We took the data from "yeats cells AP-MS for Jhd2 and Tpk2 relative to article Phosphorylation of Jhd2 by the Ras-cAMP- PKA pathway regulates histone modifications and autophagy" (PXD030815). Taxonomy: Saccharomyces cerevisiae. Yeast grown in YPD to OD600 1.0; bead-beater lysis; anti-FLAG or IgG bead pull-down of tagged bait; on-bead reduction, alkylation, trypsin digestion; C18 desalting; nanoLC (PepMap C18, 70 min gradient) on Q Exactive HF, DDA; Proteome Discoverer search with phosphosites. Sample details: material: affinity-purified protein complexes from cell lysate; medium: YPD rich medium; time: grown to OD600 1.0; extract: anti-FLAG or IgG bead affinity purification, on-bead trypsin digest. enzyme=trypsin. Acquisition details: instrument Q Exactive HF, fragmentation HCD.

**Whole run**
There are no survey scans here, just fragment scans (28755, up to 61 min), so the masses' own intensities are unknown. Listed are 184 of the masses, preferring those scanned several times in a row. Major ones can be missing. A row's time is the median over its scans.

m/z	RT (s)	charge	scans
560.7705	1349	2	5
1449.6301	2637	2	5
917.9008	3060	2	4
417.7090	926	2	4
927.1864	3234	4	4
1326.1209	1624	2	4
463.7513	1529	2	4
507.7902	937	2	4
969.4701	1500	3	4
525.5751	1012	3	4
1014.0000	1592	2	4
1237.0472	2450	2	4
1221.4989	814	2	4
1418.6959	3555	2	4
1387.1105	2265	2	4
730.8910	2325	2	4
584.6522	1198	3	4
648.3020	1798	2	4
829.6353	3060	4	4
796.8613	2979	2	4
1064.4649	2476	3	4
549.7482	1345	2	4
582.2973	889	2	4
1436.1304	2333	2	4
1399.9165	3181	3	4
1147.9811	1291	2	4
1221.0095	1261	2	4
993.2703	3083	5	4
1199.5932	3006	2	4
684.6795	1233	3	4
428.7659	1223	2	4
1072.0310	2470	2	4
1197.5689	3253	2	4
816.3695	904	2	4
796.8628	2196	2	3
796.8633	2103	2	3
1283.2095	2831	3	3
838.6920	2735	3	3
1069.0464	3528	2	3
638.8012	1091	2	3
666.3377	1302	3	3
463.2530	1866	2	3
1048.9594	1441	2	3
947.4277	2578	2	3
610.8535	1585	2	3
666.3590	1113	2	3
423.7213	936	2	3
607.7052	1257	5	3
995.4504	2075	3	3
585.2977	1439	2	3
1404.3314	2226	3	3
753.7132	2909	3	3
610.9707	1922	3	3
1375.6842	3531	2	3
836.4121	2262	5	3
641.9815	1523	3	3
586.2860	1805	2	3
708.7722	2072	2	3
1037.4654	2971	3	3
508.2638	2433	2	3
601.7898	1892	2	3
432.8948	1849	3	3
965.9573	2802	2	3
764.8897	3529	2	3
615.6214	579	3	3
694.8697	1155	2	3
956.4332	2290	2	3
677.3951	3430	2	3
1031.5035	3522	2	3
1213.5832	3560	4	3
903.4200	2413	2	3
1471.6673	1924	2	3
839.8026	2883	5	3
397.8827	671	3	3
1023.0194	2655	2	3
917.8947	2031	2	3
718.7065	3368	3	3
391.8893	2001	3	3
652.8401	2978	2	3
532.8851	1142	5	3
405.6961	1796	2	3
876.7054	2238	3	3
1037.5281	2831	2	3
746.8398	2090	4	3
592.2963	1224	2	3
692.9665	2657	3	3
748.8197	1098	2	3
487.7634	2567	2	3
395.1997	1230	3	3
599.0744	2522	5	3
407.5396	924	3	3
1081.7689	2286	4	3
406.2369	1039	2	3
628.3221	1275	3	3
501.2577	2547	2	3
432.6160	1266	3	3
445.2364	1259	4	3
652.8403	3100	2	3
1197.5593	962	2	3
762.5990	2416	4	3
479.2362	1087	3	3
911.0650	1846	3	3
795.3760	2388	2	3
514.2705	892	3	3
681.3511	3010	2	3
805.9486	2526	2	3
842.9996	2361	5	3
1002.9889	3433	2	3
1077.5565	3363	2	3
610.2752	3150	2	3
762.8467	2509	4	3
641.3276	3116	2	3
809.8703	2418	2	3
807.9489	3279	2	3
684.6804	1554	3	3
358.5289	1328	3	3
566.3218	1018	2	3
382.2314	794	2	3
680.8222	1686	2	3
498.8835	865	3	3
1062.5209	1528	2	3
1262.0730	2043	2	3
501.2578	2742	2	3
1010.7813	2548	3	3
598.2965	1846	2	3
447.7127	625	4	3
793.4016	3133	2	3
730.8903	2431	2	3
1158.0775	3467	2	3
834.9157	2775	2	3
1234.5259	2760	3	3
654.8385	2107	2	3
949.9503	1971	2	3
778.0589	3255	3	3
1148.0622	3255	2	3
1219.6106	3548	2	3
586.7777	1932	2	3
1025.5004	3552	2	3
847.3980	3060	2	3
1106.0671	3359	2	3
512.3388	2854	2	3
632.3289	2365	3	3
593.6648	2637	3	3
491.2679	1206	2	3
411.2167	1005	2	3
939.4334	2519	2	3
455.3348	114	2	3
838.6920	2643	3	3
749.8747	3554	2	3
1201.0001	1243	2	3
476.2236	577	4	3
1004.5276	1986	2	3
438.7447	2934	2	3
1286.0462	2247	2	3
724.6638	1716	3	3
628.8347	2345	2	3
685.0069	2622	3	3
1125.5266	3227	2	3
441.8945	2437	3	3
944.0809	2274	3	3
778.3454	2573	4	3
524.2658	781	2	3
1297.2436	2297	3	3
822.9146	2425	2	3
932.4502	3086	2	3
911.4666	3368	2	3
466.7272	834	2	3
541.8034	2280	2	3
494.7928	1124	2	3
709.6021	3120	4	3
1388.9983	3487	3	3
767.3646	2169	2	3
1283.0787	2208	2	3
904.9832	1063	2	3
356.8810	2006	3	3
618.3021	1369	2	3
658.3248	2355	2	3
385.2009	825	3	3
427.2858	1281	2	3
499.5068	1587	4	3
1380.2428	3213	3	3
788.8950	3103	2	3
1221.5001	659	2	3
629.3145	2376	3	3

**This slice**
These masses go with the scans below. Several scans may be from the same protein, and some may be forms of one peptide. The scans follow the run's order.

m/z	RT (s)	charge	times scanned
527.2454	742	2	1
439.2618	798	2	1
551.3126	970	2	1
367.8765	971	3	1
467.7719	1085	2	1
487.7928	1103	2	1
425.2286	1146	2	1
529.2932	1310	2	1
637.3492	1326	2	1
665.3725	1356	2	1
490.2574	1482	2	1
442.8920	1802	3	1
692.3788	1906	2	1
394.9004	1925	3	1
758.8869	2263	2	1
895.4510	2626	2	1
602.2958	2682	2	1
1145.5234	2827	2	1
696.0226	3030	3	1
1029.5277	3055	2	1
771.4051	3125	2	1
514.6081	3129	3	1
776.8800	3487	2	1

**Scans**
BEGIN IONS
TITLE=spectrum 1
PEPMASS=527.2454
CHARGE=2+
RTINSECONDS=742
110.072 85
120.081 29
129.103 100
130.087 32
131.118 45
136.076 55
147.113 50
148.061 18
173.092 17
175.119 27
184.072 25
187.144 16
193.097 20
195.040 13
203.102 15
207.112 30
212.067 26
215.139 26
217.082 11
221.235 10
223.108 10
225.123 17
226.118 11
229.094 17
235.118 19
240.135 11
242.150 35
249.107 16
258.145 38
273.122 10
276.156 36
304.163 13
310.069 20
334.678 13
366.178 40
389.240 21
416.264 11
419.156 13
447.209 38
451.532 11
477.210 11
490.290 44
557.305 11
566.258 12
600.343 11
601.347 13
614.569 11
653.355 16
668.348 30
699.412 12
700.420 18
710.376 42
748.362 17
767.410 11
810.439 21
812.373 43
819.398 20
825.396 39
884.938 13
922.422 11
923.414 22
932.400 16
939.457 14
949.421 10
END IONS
Sequence: NNDGYTIEK
Confidence: confident
From: Pyruvate decarboxylase isozyme 1 (PDC1, P06169) (or a close relative)
Matched peaks: 129.103: y1-H2O; 136.076: Imm-Y; 147.113: y1; 490.290: y4; 710.376: y6; 825.396: y7; 258.145: y2-H2O; 276.156: y2; 130.087: y1-NH3; 212.067: b2-NH3; 389.240: y3; 229.094: b2; 653.355: y5; 939.457: y8; 922.422: y8-NH3

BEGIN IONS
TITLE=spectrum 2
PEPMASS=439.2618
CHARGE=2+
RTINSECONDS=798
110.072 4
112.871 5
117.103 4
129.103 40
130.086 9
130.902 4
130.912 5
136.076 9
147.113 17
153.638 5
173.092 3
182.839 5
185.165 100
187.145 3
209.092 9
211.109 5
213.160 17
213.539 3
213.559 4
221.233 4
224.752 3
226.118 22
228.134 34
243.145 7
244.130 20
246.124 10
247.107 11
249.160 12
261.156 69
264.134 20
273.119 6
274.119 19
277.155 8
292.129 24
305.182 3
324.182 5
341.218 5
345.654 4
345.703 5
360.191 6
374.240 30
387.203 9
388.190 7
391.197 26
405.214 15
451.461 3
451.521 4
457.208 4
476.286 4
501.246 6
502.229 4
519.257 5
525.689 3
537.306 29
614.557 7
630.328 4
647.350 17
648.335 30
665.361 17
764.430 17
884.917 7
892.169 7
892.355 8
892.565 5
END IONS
Sequence: IVQYINK
Confidence: confident
From: Serine hydroxymethyltransferase, cytosolic (SHM2, P37291)
Matched peaks: 185.165: a2; 261.156: y2; 129.103: y1-H2O; 228.134: internal VQ; 374.240: y3; 648.335: y5-NH3; 537.306: y4; 391.197: internal VQY; 292.129: internal QY; 244.130: y2-NH3; 264.134: internal QY-CO; 764.430: y6; 213.160: b2; 665.361: y5; 147.113: y1; 405.214: internal QYI; 249.160: internal YI-CO; 136.076: Imm-Y; 130.086: y1-NH3; 277.155: internal YI; 243.145: y2-H2O; 341.218: b3; 519.257: internal QYIN

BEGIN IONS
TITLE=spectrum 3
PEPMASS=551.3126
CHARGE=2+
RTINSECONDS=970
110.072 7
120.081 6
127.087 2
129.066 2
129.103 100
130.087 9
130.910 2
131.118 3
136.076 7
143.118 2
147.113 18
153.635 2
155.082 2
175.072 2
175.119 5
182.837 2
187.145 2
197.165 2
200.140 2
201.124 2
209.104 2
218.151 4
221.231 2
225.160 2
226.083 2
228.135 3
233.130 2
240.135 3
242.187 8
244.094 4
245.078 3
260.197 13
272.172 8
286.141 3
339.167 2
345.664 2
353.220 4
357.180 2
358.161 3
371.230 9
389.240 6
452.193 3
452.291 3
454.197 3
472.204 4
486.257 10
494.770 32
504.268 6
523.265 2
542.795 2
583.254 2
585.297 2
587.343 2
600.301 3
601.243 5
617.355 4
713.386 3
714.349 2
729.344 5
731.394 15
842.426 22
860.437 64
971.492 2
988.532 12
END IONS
Sequence: IKENLDELK
Confidence: confident
From: Sulfite reductase [NADPH] flavoprotein component (MET10, P39692)
Matched peaks: 129.103: y1-H2O; 860.437: y7; 494.770: y8²⁺; 842.426: b7; 147.113: y1; 731.394: y6; 260.197: y2; 988.532: y8; 486.257: y4-H2O; 130.087: y1-NH3; 371.230: b3; 242.187: b2; 504.268: y4; 389.240: y3; 472.204: internal ENLD; 617.355: y5; 353.220: b3-H2O; 244.094: internal EN; 358.161: internal LDE; 713.386: b6; 245.078: internal DE; 228.135: internal NL; 357.180: internal ENL; 225.160: b2-NH3; 226.083: internal EN-H2O; 542.795: precursor-NH3²⁺; 339.167: internal ENL-H2O; 200.140: internal NL-CO

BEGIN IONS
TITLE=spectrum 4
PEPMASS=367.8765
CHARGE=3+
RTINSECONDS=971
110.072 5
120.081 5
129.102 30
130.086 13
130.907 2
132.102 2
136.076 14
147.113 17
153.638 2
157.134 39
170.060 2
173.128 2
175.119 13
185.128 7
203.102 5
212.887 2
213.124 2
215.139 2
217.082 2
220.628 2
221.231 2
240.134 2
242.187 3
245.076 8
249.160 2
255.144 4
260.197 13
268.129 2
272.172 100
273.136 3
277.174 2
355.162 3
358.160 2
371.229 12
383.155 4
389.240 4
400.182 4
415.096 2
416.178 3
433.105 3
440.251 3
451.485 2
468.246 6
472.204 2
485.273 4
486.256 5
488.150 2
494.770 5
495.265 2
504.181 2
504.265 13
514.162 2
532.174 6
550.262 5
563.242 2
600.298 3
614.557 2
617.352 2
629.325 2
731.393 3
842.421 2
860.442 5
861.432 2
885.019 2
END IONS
Same neutral mass as scan 3, at another charge and at about the same time. The peaks in common include that scan's y1, y2, y3, y4, y5, y6, y7 and y8²⁺.
Sequence: IKENLDELK
Confidence: confident
From: Sulfite reductase [NADPH] flavoprotein component (MET10, P39692)
Matched peaks: 129.102: y1-H2O; 147.113: y1; 504.265: y4; 130.086: y1-NH3; 260.197: y2; 371.229: b3; 468.246: b4-NH3; 860.442: y7; 494.770: y8²⁺; 486.256: y4-H2O; 389.240: y3; 485.273: b4; 242.187: b2; 731.393: y6; 617.352: y5; 358.160: internal LDE; 842.421: b7; 472.204: internal ENLD

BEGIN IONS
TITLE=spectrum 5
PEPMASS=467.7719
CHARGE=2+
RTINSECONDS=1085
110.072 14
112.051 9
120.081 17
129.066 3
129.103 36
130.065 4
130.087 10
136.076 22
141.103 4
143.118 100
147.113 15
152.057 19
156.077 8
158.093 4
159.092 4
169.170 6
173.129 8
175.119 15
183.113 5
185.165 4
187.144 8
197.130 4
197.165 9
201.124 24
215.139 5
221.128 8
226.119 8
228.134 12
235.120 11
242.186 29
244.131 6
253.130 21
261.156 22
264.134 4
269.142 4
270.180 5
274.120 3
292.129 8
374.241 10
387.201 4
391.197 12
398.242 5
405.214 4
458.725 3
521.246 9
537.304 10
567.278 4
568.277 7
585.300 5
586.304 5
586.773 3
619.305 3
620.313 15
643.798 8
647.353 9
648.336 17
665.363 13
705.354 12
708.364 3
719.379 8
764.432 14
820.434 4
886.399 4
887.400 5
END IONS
Compared with scan 2, the neutral mass is about 57.02 Da heavier. The peaks in common include scan 2's y1, y2, y3, y4, y5 and y6. Shifted by that mass: that scan's b2 to 270.180, b3 to 398.242.
Sequence: (cam)-IVQYINK
Confidence: probable
From: Serine hydroxymethyltransferase, cytosolic (SHM2, P37291)
Matched peaks: 143.118: a1; 129.103: y1-H2O; 242.186: a2; 261.156: y2; 136.076: Imm-Y; 648.336: y5-NH3; 147.113: y1; 764.432: y6; 665.363: y5; 391.197: internal VQY; 130.087: y1-NH3; 537.304: y4; 374.241: y3; 244.131: y2-NH3; 270.180: b2; 398.242: b3; 405.214: internal QYI

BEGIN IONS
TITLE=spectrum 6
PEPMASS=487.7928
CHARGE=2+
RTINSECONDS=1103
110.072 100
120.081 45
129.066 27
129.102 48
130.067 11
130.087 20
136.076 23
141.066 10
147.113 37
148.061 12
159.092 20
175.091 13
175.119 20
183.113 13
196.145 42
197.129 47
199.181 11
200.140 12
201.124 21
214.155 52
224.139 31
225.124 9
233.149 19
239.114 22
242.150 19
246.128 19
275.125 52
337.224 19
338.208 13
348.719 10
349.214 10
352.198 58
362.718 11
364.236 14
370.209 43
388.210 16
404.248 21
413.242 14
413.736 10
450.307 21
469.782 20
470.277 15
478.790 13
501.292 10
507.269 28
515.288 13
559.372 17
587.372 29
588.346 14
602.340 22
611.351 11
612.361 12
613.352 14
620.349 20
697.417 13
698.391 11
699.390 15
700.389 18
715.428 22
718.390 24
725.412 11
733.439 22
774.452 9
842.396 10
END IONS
Sequence: QLLLHHTL
Confidence: confident
From: Pyruvate decarboxylase isozyme 1 (PDC1, P06169) (or a close relative)
Matched peaks: 110.072: Imm-H; 352.198: y3-H2O; 214.155: a2; 275.125: internal HH; 370.209: y3; 224.139: b2-H2O; 587.372: b5-H2O; 507.269: y4; 602.340: y5-H2O; 239.114: internal HT; 733.439: y6; 715.428: y6-H2O; 450.307: b4-H2O; 620.349: y5; 337.224: b3-H2O; 242.150: b2; 233.149: y2; 388.210: internal LHH; 588.346: b5-NH3; 364.236: internal LLH; 413.242: b7-H2O²⁺; 478.790: precursor-H2O²⁺; 338.208: b3-NH3; 362.718: b6-H2O²⁺; 725.412: b6-NH3; 413.736: b7-NH3²⁺; 501.292: internal LLHH; 225.124: b2-NH3

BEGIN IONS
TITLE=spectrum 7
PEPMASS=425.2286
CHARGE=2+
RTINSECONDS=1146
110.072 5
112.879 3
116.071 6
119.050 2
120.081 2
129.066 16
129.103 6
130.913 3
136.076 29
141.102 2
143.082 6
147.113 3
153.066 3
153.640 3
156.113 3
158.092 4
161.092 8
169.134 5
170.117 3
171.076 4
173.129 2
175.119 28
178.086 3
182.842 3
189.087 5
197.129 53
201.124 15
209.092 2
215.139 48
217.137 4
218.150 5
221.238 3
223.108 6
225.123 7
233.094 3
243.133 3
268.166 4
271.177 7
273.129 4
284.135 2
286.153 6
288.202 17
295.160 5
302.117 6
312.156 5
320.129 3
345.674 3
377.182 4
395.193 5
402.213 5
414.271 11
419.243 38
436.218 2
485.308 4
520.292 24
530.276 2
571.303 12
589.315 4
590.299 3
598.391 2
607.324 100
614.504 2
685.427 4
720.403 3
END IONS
Sequence: EISTMIR
Confidence: confident
From: Pyruvate decarboxylase isozyme 1 (PDC1, P06169) (or a close relative)
Matched peaks: 607.324: y5; 215.139: a2; 419.243: y3; 175.119: y1; 520.292: y4; 288.202: y2; 201.124: internal IS; 161.092: internal ST-CO; 271.177: y2-NH3; 225.123: b2-H2O; 302.117: internal STM-H2O; 295.160: y5-H2O²⁺; 189.087: internal ST; 402.213: y3-NH3; 312.156: b3-H2O; 589.315: y5-H2O; 158.092: y1-NH3; 171.076: internal ST-H2O; 320.129: internal STM; 720.403: y6; 233.094: internal TM; 243.133: b2; 590.299: y5-NH3; 173.129: internal IS-CO

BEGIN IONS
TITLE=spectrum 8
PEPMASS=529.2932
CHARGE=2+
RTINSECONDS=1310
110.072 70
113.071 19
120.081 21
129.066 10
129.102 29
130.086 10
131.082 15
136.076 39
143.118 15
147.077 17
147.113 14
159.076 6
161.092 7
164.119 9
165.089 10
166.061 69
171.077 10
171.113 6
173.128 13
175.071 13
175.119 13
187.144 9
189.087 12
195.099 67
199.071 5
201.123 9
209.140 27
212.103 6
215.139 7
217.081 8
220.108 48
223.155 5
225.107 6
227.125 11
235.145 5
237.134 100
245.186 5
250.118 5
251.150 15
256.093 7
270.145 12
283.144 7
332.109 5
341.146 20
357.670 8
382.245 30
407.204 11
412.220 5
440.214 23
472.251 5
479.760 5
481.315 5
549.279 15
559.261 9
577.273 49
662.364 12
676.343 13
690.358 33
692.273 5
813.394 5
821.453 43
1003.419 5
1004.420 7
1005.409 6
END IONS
Sequence: VHPNEVHLL
Confidence: confident
From: Sulfite reductase [NADPH] flavoprotein component (MET10, P39692)
Matched peaks: 237.134: b2; 110.072: Imm-H; 577.273: b5; 821.453: y7; 690.358: internal PNEVHL; 382.245: y3; 209.140: a2; 440.214: internal PNEV; 341.146: internal PNE; 549.279: a5; 676.343: b6; 407.204: b7²⁺; 559.261: b5-H2O; 245.186: y2; 481.315: y4; 813.394: b7; 479.760: y8²⁺

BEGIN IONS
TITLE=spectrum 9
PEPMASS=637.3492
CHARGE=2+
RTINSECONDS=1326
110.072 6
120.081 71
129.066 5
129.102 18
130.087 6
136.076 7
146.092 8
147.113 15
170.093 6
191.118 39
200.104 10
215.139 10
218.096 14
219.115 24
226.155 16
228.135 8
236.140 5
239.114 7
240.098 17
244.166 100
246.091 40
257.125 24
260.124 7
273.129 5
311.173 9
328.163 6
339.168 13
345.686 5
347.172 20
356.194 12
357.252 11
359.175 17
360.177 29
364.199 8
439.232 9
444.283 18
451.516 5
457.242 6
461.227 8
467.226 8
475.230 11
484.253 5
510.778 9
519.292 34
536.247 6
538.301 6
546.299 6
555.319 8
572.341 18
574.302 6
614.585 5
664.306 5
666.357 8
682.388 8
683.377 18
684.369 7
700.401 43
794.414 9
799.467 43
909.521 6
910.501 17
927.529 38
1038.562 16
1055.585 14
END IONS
Sequence: FAQQVQQSLPK
Confidence: confident
From: Serine hydroxymethyltransferase, cytosolic (SHM2, P37291)
Matched peaks: 244.166: y2; 120.081: Imm-F; 799.467: y7; 700.401: y6; 191.118: a2; 927.529: y8; 519.292: y9-H2O²⁺; 257.125: internal QQ; 219.115: b2; 347.172: b3; 683.377: y6-NH3; 129.102: y1-H2O; 444.283: y4; 572.341: y5; 910.501: y8-NH3; 1038.562: y9-NH3; 226.155: y2-H2O; 147.113: y1; 1055.585: y9; 356.194: internal QQV; 475.230: b4; 357.252: y3; 200.104: internal AQ; 555.319: y5-NH3; 682.388: y6-H2O; 228.135: internal QV; 574.302: b5; 328.163: internal AQQ; 909.521: y8-H2O; 457.242: internal QQSL; 130.087: y1-NH3; 484.253: internal QQVQ

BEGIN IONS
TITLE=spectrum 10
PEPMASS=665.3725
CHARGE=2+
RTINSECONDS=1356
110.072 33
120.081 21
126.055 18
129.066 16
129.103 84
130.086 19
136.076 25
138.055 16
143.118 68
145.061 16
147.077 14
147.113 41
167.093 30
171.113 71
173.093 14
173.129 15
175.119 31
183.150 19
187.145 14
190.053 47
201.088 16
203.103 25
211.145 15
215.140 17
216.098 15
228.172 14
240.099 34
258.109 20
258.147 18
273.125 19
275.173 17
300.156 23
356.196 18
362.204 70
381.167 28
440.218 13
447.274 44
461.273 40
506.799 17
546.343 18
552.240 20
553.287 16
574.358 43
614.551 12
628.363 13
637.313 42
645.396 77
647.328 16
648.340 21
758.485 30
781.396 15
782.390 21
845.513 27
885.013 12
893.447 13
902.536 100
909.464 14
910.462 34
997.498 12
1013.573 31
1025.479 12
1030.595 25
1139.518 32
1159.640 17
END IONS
Sequence: VAEQGSIALVSQK
Confidence: confident
From: Sulfite reductase [NADPH] flavoprotein component (MET10, P39692)
Matched peaks: 902.536: y9; 129.103: y1-H2O; 645.396: y6; 171.113: b2; 362.204: y3; 143.118: a2; 574.358: y5; 147.113: y1; 461.273: y4; 240.099: internal EQ-H2O; 1013.573: y10-NH3; 758.485: y7; 845.513: y8; 1030.595: y10; 300.156: b3; 258.109: internal EQ; 130.086: y1-NH3; 258.147: y2-NH3; 275.173: y2; 506.799: y10-H2O²⁺; 1159.640: y11; 201.088: internal AE; 145.061: internal GS; 216.098: internal SQ; 173.093: internal AE-CO; 628.363: y6-NH3

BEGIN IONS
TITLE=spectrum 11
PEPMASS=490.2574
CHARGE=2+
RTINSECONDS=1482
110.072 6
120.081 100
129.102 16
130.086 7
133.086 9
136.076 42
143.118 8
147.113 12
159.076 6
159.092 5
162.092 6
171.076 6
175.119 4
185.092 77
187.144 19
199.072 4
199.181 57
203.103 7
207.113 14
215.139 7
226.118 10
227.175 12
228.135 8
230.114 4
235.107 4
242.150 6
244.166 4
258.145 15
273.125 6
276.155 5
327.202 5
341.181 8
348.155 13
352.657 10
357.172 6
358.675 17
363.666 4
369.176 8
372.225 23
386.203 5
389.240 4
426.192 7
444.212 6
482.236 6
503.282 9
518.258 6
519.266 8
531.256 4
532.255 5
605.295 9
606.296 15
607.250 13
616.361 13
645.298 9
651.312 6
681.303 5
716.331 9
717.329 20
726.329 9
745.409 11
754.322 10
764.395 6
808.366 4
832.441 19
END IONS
Sequence: FSEINIEK
Confidence: confident
From: Sulfite reductase [NADPH] flavoprotein component (MET10, P39692)
Matched peaks: 120.081: Imm-F; 832.441: y7; 129.102: y1-H2O; 258.145: y2-H2O; 207.113: a2; 616.361: y5; 147.113: y1; 745.409: y6; 503.282: y4; 130.086: y1-NH3; 444.212: internal SEIN; 276.155: y2; 235.107: b2; 389.240: y3

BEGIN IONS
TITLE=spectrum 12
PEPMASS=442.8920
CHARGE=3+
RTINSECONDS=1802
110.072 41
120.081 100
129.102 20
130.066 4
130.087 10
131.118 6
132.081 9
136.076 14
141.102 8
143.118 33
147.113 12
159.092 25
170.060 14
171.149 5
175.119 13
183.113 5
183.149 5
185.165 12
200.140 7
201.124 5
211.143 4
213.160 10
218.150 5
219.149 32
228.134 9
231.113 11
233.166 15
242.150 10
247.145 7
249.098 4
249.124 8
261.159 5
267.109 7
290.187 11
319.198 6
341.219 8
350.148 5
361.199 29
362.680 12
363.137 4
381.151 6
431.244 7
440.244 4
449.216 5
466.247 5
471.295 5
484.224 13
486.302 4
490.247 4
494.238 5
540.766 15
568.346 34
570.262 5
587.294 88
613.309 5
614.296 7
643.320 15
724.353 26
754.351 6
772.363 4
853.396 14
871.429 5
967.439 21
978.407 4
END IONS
Sequence: VFLNEHPEWR
Confidence: confident
From: Alpha,alpha-trehalose-phosphate synthase [UDP-forming] 56 kDa subunit (TPS1, Q00764)
Matched peaks: 120.081: Imm-F; 587.294: y4; 110.072: Imm-H; 219.149: a2; 361.199: y2; 724.353: y5; 159.092: Imm-W; 967.439: y7; 540.766: y8²⁺; 233.166: internal FL-CO; 853.396: y6; 484.224: y7²⁺; 175.119: y1; 362.680: y5²⁺; 228.134: internal LN; 200.140: internal LN-CO; 614.296: y9²⁺; 267.109: internal EH; 247.145: b2; 381.151: internal NEH; 261.159: internal FL; 570.262: y4-NH3; 494.238: internal LNEH; 249.098: internal EH-H2O

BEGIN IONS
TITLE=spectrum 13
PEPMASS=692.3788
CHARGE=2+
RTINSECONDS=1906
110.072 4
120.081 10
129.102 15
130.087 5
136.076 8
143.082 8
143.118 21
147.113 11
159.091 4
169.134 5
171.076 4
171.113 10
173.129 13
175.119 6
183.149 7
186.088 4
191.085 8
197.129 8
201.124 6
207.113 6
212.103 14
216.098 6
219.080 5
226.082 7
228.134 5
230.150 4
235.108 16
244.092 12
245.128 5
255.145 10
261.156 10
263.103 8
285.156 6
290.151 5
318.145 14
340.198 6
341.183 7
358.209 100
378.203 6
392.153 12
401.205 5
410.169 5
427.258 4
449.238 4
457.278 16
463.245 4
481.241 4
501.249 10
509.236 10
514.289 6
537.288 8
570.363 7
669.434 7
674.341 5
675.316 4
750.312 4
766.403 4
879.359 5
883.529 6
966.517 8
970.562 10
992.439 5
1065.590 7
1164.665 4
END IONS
Sequence: GLNESDVVLVPNK
Confidence: confident
From: Sulfite reductase [NADPH] flavoprotein component (MET10, P39692)
Matched peaks: 358.209: y3; 143.118: a2; 457.278: y4; 129.102: y1-H2O; 147.113: y1; 171.113: b2; 261.156: y2; 970.562: y9; 341.183: y3-NH3; 669.434: y6; 570.363: y5; 285.156: b3; 340.198: y3-H2O; 883.529: y8; 130.087: y1-NH3; 401.205: internal SDVV; 427.258: internal DVVL

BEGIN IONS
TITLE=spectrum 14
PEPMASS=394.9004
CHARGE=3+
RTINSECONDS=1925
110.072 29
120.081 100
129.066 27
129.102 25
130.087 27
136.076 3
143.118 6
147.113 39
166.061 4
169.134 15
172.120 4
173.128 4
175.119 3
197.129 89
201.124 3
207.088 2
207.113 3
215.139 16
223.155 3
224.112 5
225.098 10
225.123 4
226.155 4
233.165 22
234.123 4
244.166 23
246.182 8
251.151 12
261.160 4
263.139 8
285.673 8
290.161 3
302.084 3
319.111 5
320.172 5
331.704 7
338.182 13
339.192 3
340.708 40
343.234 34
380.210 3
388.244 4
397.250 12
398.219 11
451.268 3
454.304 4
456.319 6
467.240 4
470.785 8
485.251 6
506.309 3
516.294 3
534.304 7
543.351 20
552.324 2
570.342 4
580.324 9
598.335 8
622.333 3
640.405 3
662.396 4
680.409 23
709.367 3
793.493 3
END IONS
Sequence: EIFLHSLPVK
Confidence: confident
From: Small ribosomal subunit protein uS5 (RPS2, P25443)
Matched peaks: 120.081: Imm-F; 197.129: internal PV; 340.708: y6²⁺; 147.113: y1; 343.234: y3; 110.072: Imm-H; 130.087: y1-NH3; 129.102: y1-H2O; 680.409: y6; 233.165: internal IF-CO; 543.351: y5; 215.139: a2; 169.134: internal PV-CO; 338.182: internal LHS; 397.250: y7²⁺; 251.151: internal LH; 398.219: internal FLH; 225.098: internal HS; 470.785: y8²⁺; 246.182: y2; 331.704: y6-H2O²⁺; 485.251: internal FLHS; 456.319: y4; 320.172: internal LHS-H2O; 172.120: y3²⁺; 173.128: internal SL-CO; 261.160: internal IF; 662.396: y6-H2O; 388.244: y7-H2O²⁺; 225.123: b2-H2O; 793.493: y7; 201.124: internal SL; 223.155: internal LH-CO; 451.268: internal LHSL; 709.367: b6-H2O; 622.333: b5-H2O; 207.088: internal HS-H2O

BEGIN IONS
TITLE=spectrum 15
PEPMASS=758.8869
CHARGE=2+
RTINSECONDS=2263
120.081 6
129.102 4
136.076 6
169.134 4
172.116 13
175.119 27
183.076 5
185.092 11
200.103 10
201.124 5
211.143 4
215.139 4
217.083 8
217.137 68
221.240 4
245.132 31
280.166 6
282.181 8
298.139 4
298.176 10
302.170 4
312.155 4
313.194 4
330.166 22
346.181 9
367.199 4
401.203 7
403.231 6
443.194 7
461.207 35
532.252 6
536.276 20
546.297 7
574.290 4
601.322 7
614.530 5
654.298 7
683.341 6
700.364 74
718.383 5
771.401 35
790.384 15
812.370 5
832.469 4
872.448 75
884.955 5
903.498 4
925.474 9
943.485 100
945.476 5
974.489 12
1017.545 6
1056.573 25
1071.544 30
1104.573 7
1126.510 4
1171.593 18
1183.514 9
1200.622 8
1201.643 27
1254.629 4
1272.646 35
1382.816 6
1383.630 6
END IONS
Sequence: MITDIATAPAEIDR
Confidence: confident
From: Pyruvate decarboxylase isozyme 1 (PDC1, P06169)
Matched peaks: 943.485: y9; 872.448: y8; 700.364: y6; 217.137: a2; 461.207: b4; 1272.646: y12; 771.401: y7; 245.132: b2; 175.119: y1; 1056.573: y10; 330.166: internal ITD; 1171.593: y11; 925.474: y9-H2O; 346.181: b3; 217.083: internal TD; 443.194: b4-H2O; 546.297: a5; 401.203: internal TDIA; 403.231: y3; 683.341: y6-NH3; 574.290: b5; 298.139: internal PAE; 1254.629: y12-H2O; 312.155: internal ITD-H2O; 215.139: internal IT

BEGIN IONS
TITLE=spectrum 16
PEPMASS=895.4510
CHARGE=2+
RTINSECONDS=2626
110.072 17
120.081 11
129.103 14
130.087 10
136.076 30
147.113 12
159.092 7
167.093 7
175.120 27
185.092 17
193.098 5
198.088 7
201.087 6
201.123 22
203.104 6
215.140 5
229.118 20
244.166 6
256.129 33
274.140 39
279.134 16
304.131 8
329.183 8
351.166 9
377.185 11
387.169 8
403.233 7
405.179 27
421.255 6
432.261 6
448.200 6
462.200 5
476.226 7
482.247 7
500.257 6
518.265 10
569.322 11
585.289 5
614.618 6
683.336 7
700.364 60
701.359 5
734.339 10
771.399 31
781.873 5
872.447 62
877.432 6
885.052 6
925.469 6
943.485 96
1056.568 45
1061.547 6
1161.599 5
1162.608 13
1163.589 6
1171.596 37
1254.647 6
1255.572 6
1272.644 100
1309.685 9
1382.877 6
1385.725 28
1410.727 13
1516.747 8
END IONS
Compared with scan 15, the neutral mass is about 273.13 Da heavier. Shared peaks include scan 15's y3, y6, y7, y8, y9, y10, y11 and y12. Shifted by that mass: scan 15's b2 to 518.265 (b5 here), b4 to 734.339 (b7 here).
Sequence: TTAMITDIATAPAEIDR
Confidence: confident
From: Pyruvate decarboxylase isozyme 1 (PDC1, P06169)
Matched peaks: 1272.644: y12; 943.485: y9; 872.447: y8; 700.364: y6; 1056.568: y10; 274.140: b3; 1171.596: y11; 256.129: b3-H2O; 771.399: y7; 1385.725: y13; 405.179: b4; 175.120: y1; 201.123: internal DI-CO; 229.118: internal DI; 185.092: b2-H2O; 377.185: a4; 518.265: b5; 734.339: b7; 304.131: internal TAM; 387.169: b4-H2O; 403.233: y3; 683.336: y6-NH3; 925.469: y9-H2O; 500.257: b5-H2O; 203.104: b2; 201.087: internal AE; 215.140: internal IT

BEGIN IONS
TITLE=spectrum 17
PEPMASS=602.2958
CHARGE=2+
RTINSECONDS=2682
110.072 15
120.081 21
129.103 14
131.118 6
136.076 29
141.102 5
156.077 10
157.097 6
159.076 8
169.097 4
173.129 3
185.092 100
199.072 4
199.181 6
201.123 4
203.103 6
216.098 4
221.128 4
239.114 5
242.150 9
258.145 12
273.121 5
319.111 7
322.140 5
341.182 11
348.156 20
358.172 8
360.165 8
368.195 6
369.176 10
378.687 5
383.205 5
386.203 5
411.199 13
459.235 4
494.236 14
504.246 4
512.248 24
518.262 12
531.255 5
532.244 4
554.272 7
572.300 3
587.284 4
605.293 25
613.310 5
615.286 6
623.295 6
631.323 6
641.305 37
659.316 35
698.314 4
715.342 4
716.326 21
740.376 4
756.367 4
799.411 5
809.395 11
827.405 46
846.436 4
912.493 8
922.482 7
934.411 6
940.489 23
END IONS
Sequence: GVLSC(cam)DLVGFH
Confidence: possible
From: Alpha,alpha-trehalose-phosphate synthase [UDP-forming] 56 kDa subunit (TPS1, Q00764), if the peptide is right
Matched peaks: 120.081: Imm-F; 110.072: Imm-H; 129.103: a2; 156.077: y1; 360.165: y3; 934.411: y8; 157.097: b2; 459.235: y4

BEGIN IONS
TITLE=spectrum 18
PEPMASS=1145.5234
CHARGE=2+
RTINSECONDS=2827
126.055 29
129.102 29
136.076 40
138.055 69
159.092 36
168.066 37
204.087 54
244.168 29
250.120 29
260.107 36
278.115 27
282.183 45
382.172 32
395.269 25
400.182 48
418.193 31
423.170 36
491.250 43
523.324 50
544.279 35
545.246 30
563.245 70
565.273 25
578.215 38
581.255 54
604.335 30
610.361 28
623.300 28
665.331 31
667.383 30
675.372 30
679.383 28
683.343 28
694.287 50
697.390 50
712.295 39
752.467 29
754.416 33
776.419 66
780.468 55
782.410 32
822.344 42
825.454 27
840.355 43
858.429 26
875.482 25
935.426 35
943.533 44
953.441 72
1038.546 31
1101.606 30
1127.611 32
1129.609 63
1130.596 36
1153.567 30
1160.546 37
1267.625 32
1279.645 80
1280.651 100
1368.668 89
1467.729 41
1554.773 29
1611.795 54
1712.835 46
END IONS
Sequence: NYDNATGSVTNDYVTALDAASK
Confidence: confident
From: Sulfite reductase [NADPH] flavoprotein component (MET10, P39692)
Matched peaks: 1368.668: y13; 776.419: y8; 1611.795: y16; 1712.835: y17; 491.250: y5; 1467.729: y14; 136.076: Imm-Y; 578.215: b5; 260.107: b2-H2O; 1267.625: y12; 1038.546: y10; 675.372: y7; 604.335: y6; 1153.567: y11; 129.102: y1-H2O; 250.120: a2; 1554.773: y15; 278.115: b2; 875.482: y9

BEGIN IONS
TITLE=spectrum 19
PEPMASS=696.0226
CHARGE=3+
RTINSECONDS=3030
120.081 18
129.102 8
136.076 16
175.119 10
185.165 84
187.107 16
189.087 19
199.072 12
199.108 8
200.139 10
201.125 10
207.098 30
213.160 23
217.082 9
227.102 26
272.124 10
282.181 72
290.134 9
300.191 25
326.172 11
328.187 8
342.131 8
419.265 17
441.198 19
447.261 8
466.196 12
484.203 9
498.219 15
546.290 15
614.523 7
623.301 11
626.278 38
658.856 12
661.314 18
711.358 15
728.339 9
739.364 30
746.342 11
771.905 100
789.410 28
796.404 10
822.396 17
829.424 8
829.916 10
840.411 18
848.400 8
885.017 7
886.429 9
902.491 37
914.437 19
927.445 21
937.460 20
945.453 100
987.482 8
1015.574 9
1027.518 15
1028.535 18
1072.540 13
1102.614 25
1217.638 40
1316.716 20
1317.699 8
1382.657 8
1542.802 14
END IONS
Sequence: LVDTDPEVDSIIKDEIER
Confidence: confident
From: Serine hydroxymethyltransferase, cytosolic (SHM2, P37291)
Matched peaks: 771.905: y13²⁺; 185.165: a2; 1217.638: y10; 902.491: y7; 789.410: y6; 1102.614: y9; 300.191: a3; 213.160: b2; 937.460: y16²⁺; 1316.716: y11; 441.198: internal DPEV; 661.314: y5; 546.290: y4; 1542.802: y13; 658.856: y11²⁺; 623.301: b6-H2O; 326.172: internal PEV; 175.119: y1; 1015.574: y8; 342.131: internal DPE; 829.424: y14²⁺; 328.187: b3

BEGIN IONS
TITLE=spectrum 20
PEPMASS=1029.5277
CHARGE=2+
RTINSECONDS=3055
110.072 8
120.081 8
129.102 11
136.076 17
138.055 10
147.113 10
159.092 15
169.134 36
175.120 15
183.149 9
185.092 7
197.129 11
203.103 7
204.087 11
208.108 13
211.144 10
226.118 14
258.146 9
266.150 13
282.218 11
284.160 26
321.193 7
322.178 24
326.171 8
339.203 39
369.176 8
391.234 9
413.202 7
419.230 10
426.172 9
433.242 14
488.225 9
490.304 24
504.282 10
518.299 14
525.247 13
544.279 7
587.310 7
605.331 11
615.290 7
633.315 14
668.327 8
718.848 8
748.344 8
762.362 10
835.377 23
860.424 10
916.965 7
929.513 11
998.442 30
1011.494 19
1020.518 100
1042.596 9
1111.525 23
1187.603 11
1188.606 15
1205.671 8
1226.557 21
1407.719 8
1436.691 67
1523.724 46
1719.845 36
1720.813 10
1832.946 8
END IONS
Sequence: QPLPVSPLDIYSDEASAQK
Confidence: confident
From: Small ribosomal subunit protein uS5 (RPS2, P25443)
Matched peaks: 1020.518: precursor-H2O²⁺; 1436.691: y13; 1523.724: y14; 339.203: b3; 1719.845: y16; 169.134: internal PV-CO; 998.442: y9; 284.160: internal PVS; 322.178: b3-NH3; 835.377: y8; 1111.525: y10; 1226.557: y11; 136.076: Imm-Y; 433.242: y4; 226.118: b2; 518.299: b5-NH3; 633.315: y6; 208.108: b2-H2O; 266.150: internal PVS-H2O; 197.129: internal PV; 129.102: y1-H2O; 929.513: b9-H2O; 605.331: b6-NH3; 504.282: y5; 419.230: b4-NH3; 211.144: internal PL; 147.113: y1; 860.424: y16²⁺; 762.362: y14²⁺; 258.146: y2-NH3; 1042.596: b10-H2O; 183.149: internal PL-CO; 1205.671: b11-H2O; 718.848: y13²⁺; 748.344: y7; 1407.719: b13-H2O; 1832.946: y17; 326.171: internal PLD; 413.202: internal SPLD; 185.092: internal SP; 916.965: y17²⁺; 321.193: b3-H2O

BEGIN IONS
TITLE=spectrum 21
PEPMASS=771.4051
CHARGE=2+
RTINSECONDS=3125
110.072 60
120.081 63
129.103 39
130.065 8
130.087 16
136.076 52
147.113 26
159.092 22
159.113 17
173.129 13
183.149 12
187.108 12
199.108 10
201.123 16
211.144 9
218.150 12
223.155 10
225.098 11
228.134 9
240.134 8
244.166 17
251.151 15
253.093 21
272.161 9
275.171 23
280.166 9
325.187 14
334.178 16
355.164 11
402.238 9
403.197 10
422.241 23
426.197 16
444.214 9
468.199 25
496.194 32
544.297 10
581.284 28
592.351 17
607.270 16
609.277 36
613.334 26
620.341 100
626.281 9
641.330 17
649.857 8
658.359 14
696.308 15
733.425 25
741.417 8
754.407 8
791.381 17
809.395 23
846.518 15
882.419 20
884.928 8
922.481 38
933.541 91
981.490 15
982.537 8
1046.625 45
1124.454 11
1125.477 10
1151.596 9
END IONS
Sequence: GWDHLSLLPTFGAK
Confidence: probable
From: Pyruvate decarboxylase isozyme 1 (PDC1, P06169)
Matched peaks: 620.341: y6; 933.541: y9; 120.081: Imm-F; 110.072: Imm-H; 1046.625: y10; 129.103: y1-H2O; 922.481: b8; 609.277: b5; 496.194: b4; 581.284: a5; 147.113: y1; 468.199: a4; 733.425: y7; 422.241: y4; 275.171: y3; 809.395: b7; 159.092: Imm-W; 253.093: internal DH; 592.351: y11²⁺; 791.381: b7-H2O; 130.087: y1-NH3; 201.123: y2-NH3; 696.308: b6; 251.151: internal HL; 218.150: y2; 183.149: internal LP-CO; 225.098: internal DH-CO; 199.108: internal PT; 223.155: internal HL-CO; 403.197: internal PTFG; 211.144: internal LP; 649.857: y12²⁺

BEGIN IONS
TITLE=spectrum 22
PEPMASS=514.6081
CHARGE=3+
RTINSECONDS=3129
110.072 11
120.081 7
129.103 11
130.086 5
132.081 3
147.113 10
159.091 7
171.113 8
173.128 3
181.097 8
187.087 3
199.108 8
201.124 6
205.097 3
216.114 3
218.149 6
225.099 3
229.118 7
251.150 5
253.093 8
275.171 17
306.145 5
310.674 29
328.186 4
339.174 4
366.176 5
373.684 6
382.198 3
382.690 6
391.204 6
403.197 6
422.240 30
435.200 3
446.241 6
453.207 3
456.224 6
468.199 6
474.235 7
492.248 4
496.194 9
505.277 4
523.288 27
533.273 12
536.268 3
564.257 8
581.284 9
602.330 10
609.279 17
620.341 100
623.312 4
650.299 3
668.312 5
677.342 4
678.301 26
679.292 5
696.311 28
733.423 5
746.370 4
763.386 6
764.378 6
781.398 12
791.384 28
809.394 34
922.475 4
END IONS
Same neutral mass as scan 21, at another charge and at about the same time. The peaks in common include that scan's b7, b8, y1, y2, y3, y4, y6 and y7.
Sequence: GWDHLSLLPTFGAK
Confidence: confident
From: Pyruvate decarboxylase isozyme 1 (PDC1, P06169)
Matched peaks: 620.341: y6; 809.394: b7; 422.240: y4; 310.674: y6²⁺; 696.311: b6; 791.384: b7-H2O; 523.288: y5; 678.301: b6-H2O; 609.279: b5; 275.171: y3; 781.398: a7; 129.103: y1-H2O; 110.072: Imm-H; 147.113: y1; 602.330: y6-H2O; 581.284: a5; 496.194: b4; 199.108: internal PT; 253.093: internal DH; 181.097: internal PT-H2O; 171.113: internal PT-CO; 120.081: Imm-F; 159.091: Imm-W; 474.235: internal PTFGA; 468.199: a4; 201.124: y2-NH3; 403.197: internal PTFG; 218.149: y2; 366.176: internal DHL; 130.086: y1-NH3; 251.150: internal HL; 733.423: y7; 668.312: a6; 306.145: internal TFG; 922.475: b8; 505.277: y5-H2O; 216.114: a2; 453.207: internal DHLS; 225.099: internal DH-CO; 205.097: internal FG

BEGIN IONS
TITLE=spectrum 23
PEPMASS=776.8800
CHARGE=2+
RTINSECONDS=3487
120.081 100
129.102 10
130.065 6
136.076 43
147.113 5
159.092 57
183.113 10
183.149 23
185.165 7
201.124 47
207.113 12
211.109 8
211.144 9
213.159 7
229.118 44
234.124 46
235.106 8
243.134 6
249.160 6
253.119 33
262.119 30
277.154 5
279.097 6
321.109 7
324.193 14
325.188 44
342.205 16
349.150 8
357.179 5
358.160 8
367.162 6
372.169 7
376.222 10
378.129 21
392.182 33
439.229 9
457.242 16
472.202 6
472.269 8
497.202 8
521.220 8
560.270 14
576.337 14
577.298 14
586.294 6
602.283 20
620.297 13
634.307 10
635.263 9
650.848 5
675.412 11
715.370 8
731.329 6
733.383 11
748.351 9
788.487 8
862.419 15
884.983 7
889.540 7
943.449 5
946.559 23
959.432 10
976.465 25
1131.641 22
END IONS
Sequence: EVLYDLENPINFS
Confidence: confident
From: Serine hydroxymethyltransferase, cytosolic (SHM2, P37291)
Matched peaks: 120.081: Imm-F; 201.124: a2; 234.124: internal NF-CO; 325.188: internal NPI; 229.118: b2; 136.076: Imm-Y; 253.119: y2; 392.182: internal LYD; 262.119: internal NF; 976.465: b8; 183.149: internal PI-CO; 602.283: b5-H2O; 342.205: b3; 862.419: b7; 577.298: y5; 560.270: y5-NH3; 324.193: b3-H2O; 620.297: b5; 733.383: b6; 376.222: internal VLY; 959.432: b8-NH3; 211.144: internal PI; 439.229: internal NPIN; 211.109: b2-H2O; 349.150: y3-H2O; 715.370: b6-H2O; 235.106: y2-H2O; 358.160: internal DLE; 185.165: internal VL-CO; 213.159: internal VL; 243.134: internal LE; 249.160: internal LY-CO; 472.202: internal DLEN; 367.162: y3; 279.097: internal YD; 277.154: internal LY; 357.179: internal LEN

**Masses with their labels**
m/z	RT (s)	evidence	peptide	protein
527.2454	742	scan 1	NNDGYTIEK	PDC1 (or a close relative)
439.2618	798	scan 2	IVQYINK	SHM2
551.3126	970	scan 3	IKENLDELK	MET10
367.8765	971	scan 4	IKENLDELK	MET10
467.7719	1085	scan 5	(cam)-IVQYINK	SHM2
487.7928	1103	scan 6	QLLLHHTL	PDC1 (or a close relative)
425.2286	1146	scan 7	EISTMIR	PDC1 (or a close relative)
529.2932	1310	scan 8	VHPNEVHLL	MET10
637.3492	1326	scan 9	FAQQVQQSLPK	SHM2
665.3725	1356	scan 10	VAEQGSIALVSQK	MET10
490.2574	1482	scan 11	FSEINIEK	MET10
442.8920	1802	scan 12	VFLNEHPEWR	TPS1
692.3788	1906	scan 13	GLNESDVVLVPNK	MET10
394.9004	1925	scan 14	EIFLHSLPVK	RPS2
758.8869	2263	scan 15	MITDIATAPAEIDR	PDC1
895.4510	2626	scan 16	TTAMITDIATAPAEIDR	PDC1
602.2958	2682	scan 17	GVLSC(cam)DLVGFH (uncertain)	TPS1, if the peptide is right
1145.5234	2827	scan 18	NYDNATGSVTNDYVTALDAASK	MET10
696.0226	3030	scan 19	LVDTDPEVDSIIKDEIER	SHM2
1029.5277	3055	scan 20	QPLPVSPLDIYSDEASAQK	RPS2
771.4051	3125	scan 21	GWDHLSLLPTFGAK	PDC1
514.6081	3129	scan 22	GWDHLSLLPTFGAK	PDC1
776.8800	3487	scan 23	EVLYDLENPINFS	SHM2

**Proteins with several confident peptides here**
- Scans 1, 6, 7, 15, 16, 21 and 22: 6 peptides of Pyruvate decarboxylase isozyme 1 (PDC1, P06169). These scans cover residues 110-117, 135-151, 453-459, 470-478 and 492-505 of its 563 residues. 3 of the peptides could also come from a close relative.
- Scans 2, 5, 9, 19 and 23: 4 peptides of Serine hydroxymethyltransferase, cytosolic (SHM2, P37291). These scans cover residues 17-34, 274-286, 412-418 and 422-432 of its 469 residues.
- Scans 3, 4, 8, 10, 11, 13 and 18: 6 peptides of Sulfite reductase [NADPH] flavoprotein component (MET10, P39692). These scans cover residues 130-151, 457-469, 579-586, 709-721, 827-835 and 966-974 of its 1035 residues.
- Scans 14 and 20: 2 peptides of Small ribosomal subunit protein uS5 (RPS2, P25443). These scans cover residues 55-64 and 233-251 of its 254 residues.